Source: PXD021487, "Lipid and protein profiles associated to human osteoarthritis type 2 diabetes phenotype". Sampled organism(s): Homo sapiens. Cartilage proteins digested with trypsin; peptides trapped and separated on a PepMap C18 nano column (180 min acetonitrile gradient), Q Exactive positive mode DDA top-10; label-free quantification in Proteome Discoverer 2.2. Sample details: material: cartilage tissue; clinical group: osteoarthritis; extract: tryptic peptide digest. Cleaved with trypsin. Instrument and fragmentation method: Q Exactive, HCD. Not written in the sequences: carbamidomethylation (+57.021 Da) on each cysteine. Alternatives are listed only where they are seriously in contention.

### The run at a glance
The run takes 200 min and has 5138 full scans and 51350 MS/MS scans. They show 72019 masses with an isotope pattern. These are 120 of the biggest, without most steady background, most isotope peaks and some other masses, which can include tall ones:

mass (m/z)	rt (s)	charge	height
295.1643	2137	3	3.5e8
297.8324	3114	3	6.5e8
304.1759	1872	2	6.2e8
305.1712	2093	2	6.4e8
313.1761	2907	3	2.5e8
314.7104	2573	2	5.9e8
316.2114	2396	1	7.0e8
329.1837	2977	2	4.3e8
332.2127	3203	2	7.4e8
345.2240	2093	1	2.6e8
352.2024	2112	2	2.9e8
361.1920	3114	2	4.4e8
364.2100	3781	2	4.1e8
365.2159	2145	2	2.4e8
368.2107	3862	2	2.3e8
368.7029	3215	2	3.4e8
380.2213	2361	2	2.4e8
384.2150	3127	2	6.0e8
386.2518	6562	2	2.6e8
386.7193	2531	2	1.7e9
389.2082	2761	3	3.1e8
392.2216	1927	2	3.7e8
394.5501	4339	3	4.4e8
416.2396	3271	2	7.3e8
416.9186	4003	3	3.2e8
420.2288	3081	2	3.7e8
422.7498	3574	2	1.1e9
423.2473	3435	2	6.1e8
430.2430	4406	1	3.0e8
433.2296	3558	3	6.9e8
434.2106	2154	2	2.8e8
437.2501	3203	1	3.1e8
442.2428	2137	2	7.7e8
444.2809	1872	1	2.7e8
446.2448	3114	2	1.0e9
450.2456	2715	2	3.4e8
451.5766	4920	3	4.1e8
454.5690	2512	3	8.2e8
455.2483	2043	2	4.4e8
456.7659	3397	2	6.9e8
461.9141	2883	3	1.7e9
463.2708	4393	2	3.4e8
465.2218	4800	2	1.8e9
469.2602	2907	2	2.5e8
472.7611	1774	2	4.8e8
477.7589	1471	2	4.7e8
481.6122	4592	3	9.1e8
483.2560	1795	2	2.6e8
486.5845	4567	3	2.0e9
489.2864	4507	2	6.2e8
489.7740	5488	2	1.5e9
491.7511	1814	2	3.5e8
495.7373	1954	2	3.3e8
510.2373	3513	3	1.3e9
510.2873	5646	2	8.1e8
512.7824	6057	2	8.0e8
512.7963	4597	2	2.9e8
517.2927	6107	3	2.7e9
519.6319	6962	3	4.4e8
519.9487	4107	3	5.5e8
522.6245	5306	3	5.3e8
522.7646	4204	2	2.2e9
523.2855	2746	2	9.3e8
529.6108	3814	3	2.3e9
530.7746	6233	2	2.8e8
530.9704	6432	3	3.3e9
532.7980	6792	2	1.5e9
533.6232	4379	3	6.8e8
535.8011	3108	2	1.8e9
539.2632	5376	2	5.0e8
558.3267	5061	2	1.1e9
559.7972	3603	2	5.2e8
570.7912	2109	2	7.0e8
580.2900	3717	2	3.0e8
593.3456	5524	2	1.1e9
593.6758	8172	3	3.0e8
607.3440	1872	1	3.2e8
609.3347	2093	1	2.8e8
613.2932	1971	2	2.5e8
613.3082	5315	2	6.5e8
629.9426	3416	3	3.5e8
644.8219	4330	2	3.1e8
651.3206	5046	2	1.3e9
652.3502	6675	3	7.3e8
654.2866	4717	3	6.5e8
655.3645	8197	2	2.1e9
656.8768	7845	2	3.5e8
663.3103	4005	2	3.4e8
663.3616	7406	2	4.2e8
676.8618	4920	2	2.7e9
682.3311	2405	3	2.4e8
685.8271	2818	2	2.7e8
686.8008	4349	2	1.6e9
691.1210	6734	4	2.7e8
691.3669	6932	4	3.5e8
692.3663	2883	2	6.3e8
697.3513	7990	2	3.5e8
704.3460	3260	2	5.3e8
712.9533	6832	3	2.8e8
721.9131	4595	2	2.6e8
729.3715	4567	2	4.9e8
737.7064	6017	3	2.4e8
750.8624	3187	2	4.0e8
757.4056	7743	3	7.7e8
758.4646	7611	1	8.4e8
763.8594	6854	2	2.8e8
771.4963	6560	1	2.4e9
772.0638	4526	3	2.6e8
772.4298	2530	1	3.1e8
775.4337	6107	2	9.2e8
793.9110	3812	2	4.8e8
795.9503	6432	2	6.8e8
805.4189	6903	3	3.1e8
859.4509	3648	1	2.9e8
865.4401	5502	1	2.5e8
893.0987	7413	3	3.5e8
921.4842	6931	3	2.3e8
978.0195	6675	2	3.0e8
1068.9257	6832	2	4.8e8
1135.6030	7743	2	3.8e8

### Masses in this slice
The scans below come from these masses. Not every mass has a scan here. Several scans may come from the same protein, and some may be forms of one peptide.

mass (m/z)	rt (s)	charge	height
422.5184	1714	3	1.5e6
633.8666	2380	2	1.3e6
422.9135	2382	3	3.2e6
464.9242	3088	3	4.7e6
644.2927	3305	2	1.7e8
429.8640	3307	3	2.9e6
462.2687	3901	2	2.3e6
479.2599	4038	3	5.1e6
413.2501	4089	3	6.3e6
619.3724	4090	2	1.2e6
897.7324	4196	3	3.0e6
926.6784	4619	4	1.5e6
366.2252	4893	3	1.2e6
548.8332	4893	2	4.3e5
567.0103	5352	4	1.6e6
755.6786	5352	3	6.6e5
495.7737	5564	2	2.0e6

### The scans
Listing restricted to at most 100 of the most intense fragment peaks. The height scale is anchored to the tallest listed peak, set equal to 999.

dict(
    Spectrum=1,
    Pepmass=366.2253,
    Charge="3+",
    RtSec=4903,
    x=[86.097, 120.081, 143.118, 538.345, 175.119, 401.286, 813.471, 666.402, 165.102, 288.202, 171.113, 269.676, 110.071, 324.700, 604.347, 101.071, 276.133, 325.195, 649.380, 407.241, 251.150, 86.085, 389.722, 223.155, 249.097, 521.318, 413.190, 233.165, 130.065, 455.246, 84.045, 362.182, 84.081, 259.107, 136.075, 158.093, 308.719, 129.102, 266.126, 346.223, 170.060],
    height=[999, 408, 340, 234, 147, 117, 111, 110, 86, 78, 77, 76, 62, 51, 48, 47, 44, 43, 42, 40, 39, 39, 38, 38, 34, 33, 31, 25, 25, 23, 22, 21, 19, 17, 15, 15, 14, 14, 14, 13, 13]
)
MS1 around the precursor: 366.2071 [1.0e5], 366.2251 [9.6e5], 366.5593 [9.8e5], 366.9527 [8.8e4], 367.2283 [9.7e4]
Labelled peaks: 175.119 is y1 +R, 288.202 is y2 +I, 401.286 is y3 +I, 538.345 is y4 +H, 269.676 is y4++, 666.402 is y5 +Q, 813.471 is y6 +F, 407.241 is y6++, 171.113 is b2 +IG, 158.093 is y1-NH3, 521.318 is y4-NH3, 649.380 is y5-NH3, 325.195 is y5-NH3++, 143.118 is a2, 223.155 is internal-HI-CO, 251.150 is internal-HI, 266.126 is internal-QH, 276.133 is internal-FQ, 413.190 is internal-FQH, 84.045 is imm(Q-NH3), 86.097 is imm(L/I), 101.071 is imm(Q), 110.071 is imm(H), 120.081 is imm(F)
Candidate sequences: {"IGIFQHIIR": "99%"}
Protein: Transient receptor potential cation channel subfamily V member 4 (TRPV4, Q9HBA0)

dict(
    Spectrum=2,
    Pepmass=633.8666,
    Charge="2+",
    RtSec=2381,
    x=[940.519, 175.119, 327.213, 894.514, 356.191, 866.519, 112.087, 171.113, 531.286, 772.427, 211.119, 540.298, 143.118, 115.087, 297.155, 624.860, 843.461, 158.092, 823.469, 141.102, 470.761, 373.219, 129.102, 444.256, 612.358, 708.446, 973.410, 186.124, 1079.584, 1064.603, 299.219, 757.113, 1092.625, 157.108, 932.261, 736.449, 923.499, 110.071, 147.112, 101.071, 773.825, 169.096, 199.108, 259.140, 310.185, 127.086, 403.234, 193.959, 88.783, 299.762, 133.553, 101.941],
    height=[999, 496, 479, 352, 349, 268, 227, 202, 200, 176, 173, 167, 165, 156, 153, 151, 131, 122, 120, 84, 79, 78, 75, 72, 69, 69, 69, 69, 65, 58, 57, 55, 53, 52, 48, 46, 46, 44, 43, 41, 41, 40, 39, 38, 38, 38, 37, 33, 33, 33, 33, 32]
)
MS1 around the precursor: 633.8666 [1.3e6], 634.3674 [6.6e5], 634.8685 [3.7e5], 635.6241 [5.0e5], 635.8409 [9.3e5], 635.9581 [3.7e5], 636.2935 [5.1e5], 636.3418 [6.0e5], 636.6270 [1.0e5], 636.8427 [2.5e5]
Labelled peaks: 175.119 is y1 +R, 373.219 is y3 +PT, 444.256 is y4 +A, 531.286 is y5 +S, 772.427 is y7 +QL, 843.461 is y8 +A, 940.519 is y9 +P, 470.761 is y9++, 171.113 is b2 +VA, 327.213 is b3 +R, 736.449 is b7, 823.469 is b8 +S, 894.514 is b9 +A, 1092.625 is b11 +PT, 157.108 is y1-H2O, 158.092 is y1-NH3, 259.140 is y2-NH3, 356.191 is y3-NH3, 923.499 is y9-NH3, 1079.584 is y10-NH3, 540.298 is y10-NH3++, 310.185 is b3-NH3, 403.234 is b8-H2O++, 143.118 is a2, 299.219 is a3, 708.446 is a7, 866.519 is a9, 624.860 is prec-H2O++, 141.102 is internal-PA-CO, 169.096 is internal-PA, 199.108 is internal-PT, 297.155 is internal-PAQ, 101.071 is imm(Q), 112.087 is imm(R-NH3)
Candidate sequences: {"VARPAQLSAPTR": "99%"}
Protein: Collagen alpha-2(XI) chain (COL11A2, P13942)

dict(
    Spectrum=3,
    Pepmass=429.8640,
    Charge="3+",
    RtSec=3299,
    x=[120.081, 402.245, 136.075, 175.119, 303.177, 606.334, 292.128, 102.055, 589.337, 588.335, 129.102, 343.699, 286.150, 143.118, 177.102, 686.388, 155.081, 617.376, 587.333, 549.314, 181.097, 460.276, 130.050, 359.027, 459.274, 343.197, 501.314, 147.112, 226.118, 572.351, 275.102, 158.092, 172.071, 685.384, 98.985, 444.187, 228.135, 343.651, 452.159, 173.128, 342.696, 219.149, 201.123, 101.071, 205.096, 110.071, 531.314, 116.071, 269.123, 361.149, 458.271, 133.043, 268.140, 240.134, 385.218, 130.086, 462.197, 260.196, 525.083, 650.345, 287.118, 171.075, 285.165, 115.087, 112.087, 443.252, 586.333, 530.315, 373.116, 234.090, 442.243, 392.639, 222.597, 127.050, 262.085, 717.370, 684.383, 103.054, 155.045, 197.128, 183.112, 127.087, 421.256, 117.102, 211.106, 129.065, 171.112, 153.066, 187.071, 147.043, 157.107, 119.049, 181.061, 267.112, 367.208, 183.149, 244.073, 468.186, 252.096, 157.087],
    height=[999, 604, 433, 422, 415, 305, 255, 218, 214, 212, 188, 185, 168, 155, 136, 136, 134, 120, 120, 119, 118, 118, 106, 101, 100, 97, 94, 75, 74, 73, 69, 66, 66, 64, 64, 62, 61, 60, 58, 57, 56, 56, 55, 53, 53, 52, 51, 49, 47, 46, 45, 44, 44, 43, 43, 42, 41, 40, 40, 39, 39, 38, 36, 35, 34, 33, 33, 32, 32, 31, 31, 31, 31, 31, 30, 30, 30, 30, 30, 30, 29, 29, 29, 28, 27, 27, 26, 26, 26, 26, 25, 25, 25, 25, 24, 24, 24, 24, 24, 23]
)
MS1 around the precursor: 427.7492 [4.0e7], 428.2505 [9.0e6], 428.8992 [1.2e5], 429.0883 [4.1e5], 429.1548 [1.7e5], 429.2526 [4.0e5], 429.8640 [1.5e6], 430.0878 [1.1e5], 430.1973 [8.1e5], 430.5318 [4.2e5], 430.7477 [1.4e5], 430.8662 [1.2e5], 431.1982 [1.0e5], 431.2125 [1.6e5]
Labelled peaks: 175.119 is y1 +R, 303.177 is y2 +Q, 402.245 is y3 +V, 549.314 is y4 +F, 606.334 is y5 +G, 292.128 is b2 +YQ, 452.159 is b3 +C, 157.107 is y1-H2O, 158.092 is y1-NH3, 285.165 is y2-H2O, 286.150 is y2-NH3, 385.218 is y3-NH3, 717.370 is y6-H2O, 275.102 is b2-NH3, 177.102 is internal-GF-CO, 187.071 is internal-EG, 205.096 is internal-GF, 228.135 is internal-VQ, 234.090 is internal-CT-CO, 244.073 is internal-CT-H2O, 262.085 is internal-CT, 101.071 is imm(Q), 102.055 is imm(E), 112.087 is imm(R-NH3), 120.081 is imm(F), 133.043 is imm(C(cam)), 136.075 is imm(Y)
Candidate sequences: {"YQCTEGFVQR": "99%"}
Protein: Aggrecan core protein (ACAN, P16112)

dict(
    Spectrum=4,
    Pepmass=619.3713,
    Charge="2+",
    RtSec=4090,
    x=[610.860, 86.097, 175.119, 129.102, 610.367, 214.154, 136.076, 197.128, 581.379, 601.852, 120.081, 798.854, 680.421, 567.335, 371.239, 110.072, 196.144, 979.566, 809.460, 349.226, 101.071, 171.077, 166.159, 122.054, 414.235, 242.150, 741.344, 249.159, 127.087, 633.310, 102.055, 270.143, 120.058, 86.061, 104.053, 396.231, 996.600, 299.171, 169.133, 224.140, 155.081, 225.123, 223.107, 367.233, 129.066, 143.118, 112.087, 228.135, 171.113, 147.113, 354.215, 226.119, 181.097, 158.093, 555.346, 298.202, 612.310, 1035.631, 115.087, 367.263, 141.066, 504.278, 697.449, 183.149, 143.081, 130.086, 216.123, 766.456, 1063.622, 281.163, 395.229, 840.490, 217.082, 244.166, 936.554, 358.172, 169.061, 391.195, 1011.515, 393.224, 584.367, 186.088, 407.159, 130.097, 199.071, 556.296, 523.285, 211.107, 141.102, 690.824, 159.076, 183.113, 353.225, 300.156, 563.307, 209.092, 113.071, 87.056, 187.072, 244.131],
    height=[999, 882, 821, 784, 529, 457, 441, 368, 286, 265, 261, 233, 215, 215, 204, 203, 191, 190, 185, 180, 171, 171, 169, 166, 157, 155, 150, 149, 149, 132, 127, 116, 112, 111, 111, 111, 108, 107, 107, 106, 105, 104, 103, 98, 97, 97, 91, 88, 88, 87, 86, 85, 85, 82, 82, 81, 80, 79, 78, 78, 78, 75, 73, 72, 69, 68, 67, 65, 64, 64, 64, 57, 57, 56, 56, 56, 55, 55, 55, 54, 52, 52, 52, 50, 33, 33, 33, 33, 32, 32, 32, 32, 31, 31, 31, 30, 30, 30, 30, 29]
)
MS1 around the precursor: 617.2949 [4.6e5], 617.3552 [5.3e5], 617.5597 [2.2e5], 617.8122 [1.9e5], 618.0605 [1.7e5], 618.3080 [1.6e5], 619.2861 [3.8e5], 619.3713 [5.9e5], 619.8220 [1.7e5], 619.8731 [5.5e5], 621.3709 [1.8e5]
Labelled peaks: 175.119 is y1 +R, 371.239 is y3 +PV, 584.367 is y5 +GR, 697.449 is y6 +L, 349.226 is y6++, 996.600 is y9 +GLE, 555.346 is y10++ +L, 242.150 is b2 +QL, 299.171 is b3 +G, 1063.622 is b10, 158.093 is y1-NH3, 354.215 is y3-NH3, 567.335 is y5-NH3, 680.421 is y6-NH3, 809.460 is y7-NH3, 979.566 is y9-NH3, 224.140 is b2-H2O, 225.123 is b2-NH3, 281.163 is b3-H2O, 395.229 is b4-NH3, 523.285 is b5-H2O, 101.071 is a1, 214.154 is a2, 1035.631 is a10, 610.367 is prec-H2O++, 610.860 is prec-NH3++, 143.118 is internal-LG-CO, 169.133 is internal-PV-CO, 171.113 is internal-LG, 197.128 is internal-PV, 300.156 is internal-GLE, 86.097 is imm(L/I), 102.055 is imm(E), 112.087 is imm(R-NH3)
Candidate sequences: {"QLGLELGRPVR": "99%"}
Protein: Collagen alpha-2(XI) chain (COL11A2, P13942)

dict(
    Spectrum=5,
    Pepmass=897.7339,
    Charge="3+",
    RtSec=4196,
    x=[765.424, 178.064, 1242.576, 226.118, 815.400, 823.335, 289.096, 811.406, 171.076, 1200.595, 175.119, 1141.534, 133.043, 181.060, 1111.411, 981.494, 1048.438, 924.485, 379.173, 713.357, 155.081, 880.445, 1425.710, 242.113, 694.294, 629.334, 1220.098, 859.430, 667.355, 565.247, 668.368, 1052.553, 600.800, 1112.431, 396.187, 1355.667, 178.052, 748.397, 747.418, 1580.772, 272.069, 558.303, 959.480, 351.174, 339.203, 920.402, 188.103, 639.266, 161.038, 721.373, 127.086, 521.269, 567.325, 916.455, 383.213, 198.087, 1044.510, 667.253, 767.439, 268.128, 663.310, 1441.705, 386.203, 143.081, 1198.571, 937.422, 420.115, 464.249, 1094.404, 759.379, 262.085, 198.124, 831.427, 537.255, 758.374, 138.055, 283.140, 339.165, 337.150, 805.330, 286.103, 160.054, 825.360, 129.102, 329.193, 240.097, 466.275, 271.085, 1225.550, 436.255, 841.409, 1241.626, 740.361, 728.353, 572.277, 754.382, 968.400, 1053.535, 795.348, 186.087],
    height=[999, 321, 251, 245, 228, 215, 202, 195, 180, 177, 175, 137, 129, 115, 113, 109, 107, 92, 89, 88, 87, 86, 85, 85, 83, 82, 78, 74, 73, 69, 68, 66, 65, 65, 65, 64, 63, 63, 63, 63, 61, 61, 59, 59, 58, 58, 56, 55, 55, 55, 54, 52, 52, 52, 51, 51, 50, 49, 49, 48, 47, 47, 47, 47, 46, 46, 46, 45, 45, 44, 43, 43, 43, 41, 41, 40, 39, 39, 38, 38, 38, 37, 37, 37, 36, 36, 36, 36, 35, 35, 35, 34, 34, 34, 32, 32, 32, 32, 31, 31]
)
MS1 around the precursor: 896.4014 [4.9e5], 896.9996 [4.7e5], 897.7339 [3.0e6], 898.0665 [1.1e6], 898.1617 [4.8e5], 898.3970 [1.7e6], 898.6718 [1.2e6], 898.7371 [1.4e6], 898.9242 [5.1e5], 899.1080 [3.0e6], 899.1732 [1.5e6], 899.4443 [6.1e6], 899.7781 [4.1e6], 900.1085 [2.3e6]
Labelled peaks: 175.119 is y1 +R, 466.275 is y3 +YK, 567.325 is y4 +T, 668.368 is y5 +T, 765.424 is y6 +P, 383.213 is y6++, 880.445 is y7 +D, 981.494 is y8 +T, 1141.534 is y9 +C, 1242.576 is y10 +T, 1355.667 is y11 +I, 1580.772 is y13 +PQ, 289.096 is b2 +CQ, 667.253 is b6, 1111.411 is b9 +WEE, 747.418 is y6-H2O, 748.397 is y6-NH3, 1225.550 is y10-NH3, 271.085 is b2-H2O, 272.069 is b2-NH3, 1094.404 is b9-NH3, 133.043 is a1, 639.266 is a6, 242.113 is internal-PSG, 339.203 is internal-PQI, 379.173 is internal-PSGH, 565.247 is internal-PSGHW, 694.294 is internal-PSGHWE
Candidate sequences: {"CQPSGHWEEPQITCTDPTTYKR": "99%"}
Protein: Aggrecan core protein (ACAN, P16112)

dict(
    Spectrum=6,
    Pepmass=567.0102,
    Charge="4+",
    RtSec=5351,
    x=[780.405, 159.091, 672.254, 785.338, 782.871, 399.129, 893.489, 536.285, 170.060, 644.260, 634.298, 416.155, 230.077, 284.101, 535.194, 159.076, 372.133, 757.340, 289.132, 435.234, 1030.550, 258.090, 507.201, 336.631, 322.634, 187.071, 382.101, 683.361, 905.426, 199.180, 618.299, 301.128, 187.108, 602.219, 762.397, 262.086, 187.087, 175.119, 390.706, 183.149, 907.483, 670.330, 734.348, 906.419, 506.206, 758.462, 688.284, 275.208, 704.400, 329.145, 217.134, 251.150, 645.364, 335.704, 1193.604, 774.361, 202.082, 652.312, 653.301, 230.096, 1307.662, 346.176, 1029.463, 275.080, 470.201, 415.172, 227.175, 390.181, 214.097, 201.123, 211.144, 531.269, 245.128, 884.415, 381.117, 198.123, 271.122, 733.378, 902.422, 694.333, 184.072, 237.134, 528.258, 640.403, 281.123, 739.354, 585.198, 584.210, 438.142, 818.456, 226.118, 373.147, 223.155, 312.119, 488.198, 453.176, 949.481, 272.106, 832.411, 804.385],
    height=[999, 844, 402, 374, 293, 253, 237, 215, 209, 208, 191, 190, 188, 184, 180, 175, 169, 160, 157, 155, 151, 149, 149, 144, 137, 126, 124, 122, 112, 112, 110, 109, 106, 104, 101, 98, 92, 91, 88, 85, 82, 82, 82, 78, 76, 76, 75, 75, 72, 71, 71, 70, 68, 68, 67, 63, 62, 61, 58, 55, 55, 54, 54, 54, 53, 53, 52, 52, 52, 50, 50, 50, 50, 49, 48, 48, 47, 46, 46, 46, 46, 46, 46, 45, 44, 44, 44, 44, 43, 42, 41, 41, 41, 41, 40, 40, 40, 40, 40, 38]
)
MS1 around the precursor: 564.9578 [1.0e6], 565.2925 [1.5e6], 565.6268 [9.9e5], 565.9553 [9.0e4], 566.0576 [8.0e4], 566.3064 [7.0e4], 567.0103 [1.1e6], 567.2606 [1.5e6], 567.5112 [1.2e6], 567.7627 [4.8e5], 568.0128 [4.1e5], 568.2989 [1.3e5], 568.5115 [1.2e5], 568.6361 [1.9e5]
Labelled peaks: 275.208 is y2 +KK, 435.234 is y3 +C, 536.285 is y4 +T, 683.361 is y5 +F, 780.405 is y6 +P, 390.706 is y6++, 893.489 is y7 +L, 1030.550 is y8 +H, 1193.604 is y9 +Y, 1307.662 is y10 +N, 734.348 is y11++ +C, 782.871 is y12++ +P, 832.411 is y13++ +V, 187.071 is b2 +GE, 373.147 is b3 +W, 602.219 is b5 +ND, 762.397 is y6-H2O, 774.361 is y12-NH3++, 584.210 is b5-H2O, 585.198 is b5-NH3, 159.076 is a2, 329.145 is internal-NDV, 346.176 is internal-PFT, 372.133 is internal-PCN, 390.181 is internal-TCK, 415.172 is internal-NYH, 416.155 is internal-WND, 438.142 is internal-CNY, 506.206 is internal-PFTC, 528.258 is internal-NYHL, 535.194 is internal-PCNY, 634.298 is internal-PFTCK, 672.254 is internal-PCNYH, 785.338 is internal-PCNYHL, 159.091 is imm(W)
Candidate sequences: {"GEWNDVPCNYHLPFTCKK": "99%"}
Protein: Aggrecan core protein (ACAN, P16112)

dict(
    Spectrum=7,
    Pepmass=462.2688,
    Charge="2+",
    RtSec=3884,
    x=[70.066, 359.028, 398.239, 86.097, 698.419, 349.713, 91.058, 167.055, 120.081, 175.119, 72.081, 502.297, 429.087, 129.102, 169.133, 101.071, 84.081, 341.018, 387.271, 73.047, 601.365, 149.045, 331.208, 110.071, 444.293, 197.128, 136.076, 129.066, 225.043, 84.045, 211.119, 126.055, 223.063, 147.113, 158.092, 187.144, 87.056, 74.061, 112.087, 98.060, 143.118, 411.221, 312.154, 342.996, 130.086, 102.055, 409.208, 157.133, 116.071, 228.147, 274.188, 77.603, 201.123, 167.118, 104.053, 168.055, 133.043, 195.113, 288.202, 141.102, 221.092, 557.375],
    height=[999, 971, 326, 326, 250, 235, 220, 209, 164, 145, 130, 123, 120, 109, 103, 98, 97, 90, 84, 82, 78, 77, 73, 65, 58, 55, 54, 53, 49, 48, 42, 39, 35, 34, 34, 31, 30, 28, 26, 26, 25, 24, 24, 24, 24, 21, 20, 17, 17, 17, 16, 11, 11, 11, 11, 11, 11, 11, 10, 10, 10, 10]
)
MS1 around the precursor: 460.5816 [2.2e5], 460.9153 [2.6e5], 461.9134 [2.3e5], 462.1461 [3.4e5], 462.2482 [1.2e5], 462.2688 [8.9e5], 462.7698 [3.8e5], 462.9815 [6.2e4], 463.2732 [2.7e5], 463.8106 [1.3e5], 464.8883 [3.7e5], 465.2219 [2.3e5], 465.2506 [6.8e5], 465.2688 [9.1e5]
Labelled peaks: 175.119 is y1 +R, 288.202 is y2 +L, 387.271 is y3 +V, 502.297 is y4 +D, 601.365 is y5 +V, 698.419 is y6 +P, 349.713 is y6++, 398.239 is y7++ +P, 129.066 is b2 +GA, 158.092 is y1-NH3, 101.071 is a2, 167.118 is internal-PP-CO, 169.133 is internal-PV-CO, 195.113 is internal-PP, 197.128 is internal-PV, 312.154 is internal-PVD, 409.208 is internal-PPVD, 411.221 is internal-PVDV, 70.066 is imm(P), 72.081 is imm(V), 86.097 is imm(L/I), 112.087 is imm(R-NH3)
Candidate sequences: {"GAPPVDVLR": "99%"}
Protein: Collagen alpha-2(XI) chain (COL11A2, P13942)

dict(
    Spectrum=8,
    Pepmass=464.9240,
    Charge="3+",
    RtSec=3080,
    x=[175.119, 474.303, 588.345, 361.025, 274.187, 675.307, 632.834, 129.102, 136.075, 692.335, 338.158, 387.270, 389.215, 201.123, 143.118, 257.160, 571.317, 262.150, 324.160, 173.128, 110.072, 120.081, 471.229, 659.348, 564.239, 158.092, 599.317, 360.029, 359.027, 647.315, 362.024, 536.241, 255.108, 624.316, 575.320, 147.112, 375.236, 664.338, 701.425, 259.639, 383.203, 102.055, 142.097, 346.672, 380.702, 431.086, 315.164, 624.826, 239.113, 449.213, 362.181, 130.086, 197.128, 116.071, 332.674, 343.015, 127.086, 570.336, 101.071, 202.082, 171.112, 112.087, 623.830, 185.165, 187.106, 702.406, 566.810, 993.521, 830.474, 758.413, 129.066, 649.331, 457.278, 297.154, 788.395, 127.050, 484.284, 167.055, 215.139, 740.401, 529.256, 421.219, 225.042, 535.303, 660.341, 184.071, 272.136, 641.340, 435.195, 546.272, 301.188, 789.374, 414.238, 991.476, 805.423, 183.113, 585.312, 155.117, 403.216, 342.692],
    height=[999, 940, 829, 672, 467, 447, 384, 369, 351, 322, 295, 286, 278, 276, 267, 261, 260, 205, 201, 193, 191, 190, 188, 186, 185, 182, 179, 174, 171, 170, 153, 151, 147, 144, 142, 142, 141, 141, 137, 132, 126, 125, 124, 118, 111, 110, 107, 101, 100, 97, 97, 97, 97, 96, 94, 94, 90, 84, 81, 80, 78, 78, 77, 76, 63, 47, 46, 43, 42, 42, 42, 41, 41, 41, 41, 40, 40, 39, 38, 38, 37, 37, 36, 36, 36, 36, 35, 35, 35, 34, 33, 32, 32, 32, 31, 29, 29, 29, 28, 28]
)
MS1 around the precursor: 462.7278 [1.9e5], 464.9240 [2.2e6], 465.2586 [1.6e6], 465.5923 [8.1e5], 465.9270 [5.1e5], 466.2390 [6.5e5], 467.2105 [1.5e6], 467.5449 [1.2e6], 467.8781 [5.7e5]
Labelled peaks: 175.119 is y1 +R, 274.187 is y2 +V, 387.270 is y3 +L, 474.303 is y4 +S, 588.345 is y5 +N, 701.425 is y6 +I, 830.474 is y7 +E, 993.521 is y8 +Y, 575.320 is y9++ +R, 632.834 is y10++ +D, 692.335 is b5, 346.672 is b5++, 805.423 is b6 +I, 403.216 is b6++, 158.092 is y1-NH3, 257.160 is y2-NH3, 457.278 is y4-NH3, 570.336 is y5-H2O, 571.317 is y5-NH3, 566.810 is y9-NH3++, 623.830 is y10-H2O++, 624.316 is y10-NH3++, 383.203 is b3-NH3, 546.272 is b4-NH3, 675.307 is b5-NH3, 338.158 is b5-NH3++, 788.395 is b6-NH3, 664.338 is a5, 173.128 is internal-SL-CO, 183.113 is internal-SL-H2O, 184.071 is internal-NS-H2O, 201.123 is internal-SL, 202.082 is internal-NS, 272.136 is internal-DR, 297.154 is internal-INS-H2O, 315.164 is internal-INS, 435.195 is internal-DRY, 449.213 is internal-RYE, 564.239 is internal-DRYE, 102.055 is imm(E), 112.087 is imm(R-NH3), 136.075 is imm(Y)
Candidate sequences: {"KDRYEINSLVR": "99%"}
Protein: Aggrecan core protein (ACAN, P16112)

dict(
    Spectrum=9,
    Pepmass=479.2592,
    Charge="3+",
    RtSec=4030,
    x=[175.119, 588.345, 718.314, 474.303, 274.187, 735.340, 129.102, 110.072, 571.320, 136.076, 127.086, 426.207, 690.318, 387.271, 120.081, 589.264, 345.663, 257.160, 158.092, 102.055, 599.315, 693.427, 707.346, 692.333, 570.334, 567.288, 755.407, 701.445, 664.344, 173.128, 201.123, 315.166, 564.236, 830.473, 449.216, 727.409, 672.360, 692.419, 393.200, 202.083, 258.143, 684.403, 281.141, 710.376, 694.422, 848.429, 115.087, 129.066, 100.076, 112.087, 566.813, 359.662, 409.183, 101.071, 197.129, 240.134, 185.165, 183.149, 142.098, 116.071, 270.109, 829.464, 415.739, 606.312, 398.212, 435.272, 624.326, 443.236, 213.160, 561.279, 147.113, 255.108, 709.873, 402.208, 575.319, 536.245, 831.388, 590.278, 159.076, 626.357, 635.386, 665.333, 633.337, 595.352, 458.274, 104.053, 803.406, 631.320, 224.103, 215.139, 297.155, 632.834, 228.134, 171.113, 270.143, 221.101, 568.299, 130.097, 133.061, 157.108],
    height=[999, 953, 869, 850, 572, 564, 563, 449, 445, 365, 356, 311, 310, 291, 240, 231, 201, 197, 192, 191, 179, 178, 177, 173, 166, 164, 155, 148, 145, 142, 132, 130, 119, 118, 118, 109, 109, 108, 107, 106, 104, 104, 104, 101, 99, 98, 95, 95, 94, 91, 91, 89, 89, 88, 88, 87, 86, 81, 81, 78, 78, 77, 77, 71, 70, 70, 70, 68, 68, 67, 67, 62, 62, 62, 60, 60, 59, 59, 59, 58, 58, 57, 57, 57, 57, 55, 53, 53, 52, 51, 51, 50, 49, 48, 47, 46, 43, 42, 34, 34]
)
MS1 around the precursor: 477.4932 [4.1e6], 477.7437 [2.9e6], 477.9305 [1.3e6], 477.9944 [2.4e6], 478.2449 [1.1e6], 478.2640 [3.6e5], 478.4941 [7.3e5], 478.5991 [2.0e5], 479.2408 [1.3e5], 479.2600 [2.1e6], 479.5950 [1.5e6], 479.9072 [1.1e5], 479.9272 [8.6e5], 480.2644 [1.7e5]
Against scan 8, the neutral mass is about 43.01 Da heavier. The peaks in common include that scan's y1, y2, y3, y4, y5, y7, y9++ and y10++. Moved by the same mass: scan 8's b5 to 735.340, b6 to 848.429.
Labelled peaks: 175.119 is y1 +R, 274.187 is y2 +V, 387.271 is y3 +L, 474.303 is y4 +S, 588.345 is y5 +N, 830.473 is y7 +EI, 415.739 is y7++, 575.319 is y9++ +RY, 632.834 is y10++ +D, 443.236 is b3 +K[Carbamyl]DR, 735.340 is b5 +YE, 848.429 is b6 +I, 157.108 is y1-H2O, 158.092 is y1-NH3, 257.160 is y2-NH3, 570.334 is y5-H2O, 571.320 is y5-NH3, 684.403 is y6-NH3, 566.813 is y9-NH3++, 624.326 is y10-NH3++, 270.109 is b2-NH3, 426.207 is b3-NH3, 718.314 is b5-NH3, 359.662 is b5-NH3++, 707.346 is a5, 173.128 is internal-SL-CO, 185.165 is internal-LV-CO, 201.123 is internal-SL, 202.083 is internal-NS, 213.160 is internal-LV, 228.134 is internal-IN, 297.155 is internal-INS-H2O, 315.166 is internal-INS, 449.216 is internal-RYE, 564.236 is internal-DRYE, 102.055 is imm(E), 112.087 is imm(R-NH3), 136.076 is imm(Y), 633.337 is y10++ iso1
Candidate sequences: {"K[Carbamyl]DRYEINSLVR": "75%", "[Carbamyl]-KDRYEINSLVR": "15%"}
Protein: Aggrecan core protein (ACAN, P16112)

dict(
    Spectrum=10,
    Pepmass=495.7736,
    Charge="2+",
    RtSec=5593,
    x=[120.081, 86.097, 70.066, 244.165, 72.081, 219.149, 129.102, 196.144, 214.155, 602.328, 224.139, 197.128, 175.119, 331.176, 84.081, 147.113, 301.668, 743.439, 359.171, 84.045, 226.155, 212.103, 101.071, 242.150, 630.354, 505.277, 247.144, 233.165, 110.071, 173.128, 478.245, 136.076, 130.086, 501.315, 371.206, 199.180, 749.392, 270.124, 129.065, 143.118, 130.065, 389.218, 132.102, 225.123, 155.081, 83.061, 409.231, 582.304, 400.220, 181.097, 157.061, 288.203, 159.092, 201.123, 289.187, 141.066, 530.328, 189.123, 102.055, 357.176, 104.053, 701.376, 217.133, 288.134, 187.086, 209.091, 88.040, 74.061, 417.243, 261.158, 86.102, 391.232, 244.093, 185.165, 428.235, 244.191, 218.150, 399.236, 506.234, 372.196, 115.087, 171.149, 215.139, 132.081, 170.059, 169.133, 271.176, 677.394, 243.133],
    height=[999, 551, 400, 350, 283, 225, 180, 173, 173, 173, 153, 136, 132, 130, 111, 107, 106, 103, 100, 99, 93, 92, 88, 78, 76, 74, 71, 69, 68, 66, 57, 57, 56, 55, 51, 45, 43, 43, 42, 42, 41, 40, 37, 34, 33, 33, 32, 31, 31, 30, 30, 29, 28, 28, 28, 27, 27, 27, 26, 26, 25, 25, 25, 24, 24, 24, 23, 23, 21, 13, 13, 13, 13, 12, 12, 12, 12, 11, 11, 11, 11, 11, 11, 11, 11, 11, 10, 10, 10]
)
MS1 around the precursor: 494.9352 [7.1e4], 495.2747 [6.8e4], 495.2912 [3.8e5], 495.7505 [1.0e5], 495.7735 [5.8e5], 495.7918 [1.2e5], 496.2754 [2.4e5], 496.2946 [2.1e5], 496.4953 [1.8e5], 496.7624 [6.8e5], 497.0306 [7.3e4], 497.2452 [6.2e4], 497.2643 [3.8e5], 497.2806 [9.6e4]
Labelled peaks: 147.113 is y1 +K, 244.165 is y2 +P, 391.232 is y3 +F, 505.277 is y5 +GG, 602.328 is y6 +P, 301.668 is y6++, 749.392 is y7 +F, 242.150 is b2 +QL, 389.218 is b3 +F, 129.102 is y1-H2O, 130.086 is y1-NH3, 226.155 is y2-H2O, 224.139 is b2-H2O, 225.123 is b2-NH3, 371.206 is b3-H2O, 582.304 is b6-H2O, 101.071 is a1, 214.155 is a2, 155.081 is internal-PG, 212.103 is internal-PGG, 233.165 is internal-LF-CO, 261.158 is internal-LF, 359.171 is internal-FPGG, 70.066 is imm(P), 84.045 is imm(Q-NH3), 84.081 is imm(K-NH3), 86.097 is imm(L/I), 120.081 is imm(F)
Candidate sequences: {"QLFPGGFPK": "99%"}
Protein: Collagen alpha-2(XI) chain (COL11A2, P13942)

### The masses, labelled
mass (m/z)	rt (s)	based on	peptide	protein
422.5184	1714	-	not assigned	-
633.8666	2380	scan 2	VARPAQLSAPTR	COL11A2
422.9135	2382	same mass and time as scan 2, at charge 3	VARPAQLSAPTR	COL11A2
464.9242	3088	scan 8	KDRYEINSLVR	ACAN
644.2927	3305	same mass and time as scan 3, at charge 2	YQCTEGFVQR	ACAN
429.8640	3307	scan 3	YQCTEGFVQR	ACAN
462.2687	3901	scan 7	GAPPVDVLR	COL11A2
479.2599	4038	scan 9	K[Carbamyl]DRYEINSLVR (site uncertain)	ACAN
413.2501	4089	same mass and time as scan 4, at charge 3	QLGLELGRPVR	COL11A2
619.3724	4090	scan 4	QLGLELGRPVR	COL11A2
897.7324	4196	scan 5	CQPSGHWEEPQITCTDPTTYKR	ACAN
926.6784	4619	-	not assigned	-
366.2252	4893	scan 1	IGIFQHIIR	TRPV4
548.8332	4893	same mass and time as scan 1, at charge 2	IGIFQHIIR	TRPV4
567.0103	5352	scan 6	GEWNDVPCNYHLPFTCKK	ACAN
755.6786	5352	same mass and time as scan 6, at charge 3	GEWNDVPCNYHLPFTCKK	ACAN
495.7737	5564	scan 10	QLFPGGFPK	COL11A2

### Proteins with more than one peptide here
- Scans 2, 4, 7 and 10: 4 peptides of Collagen alpha-2(XI) chain (COL11A2, P13942). These scans cover residues 28-36, 62-82 and 111-121 of its 1736 residues.
- Scans 3, 5, 6, 8 and 9: 4 peptides of Aggrecan core protein (ACAN, P16112). These scans cover residues 2425-2442, 2463-2483 and 2490-2511 of its 2530 residues.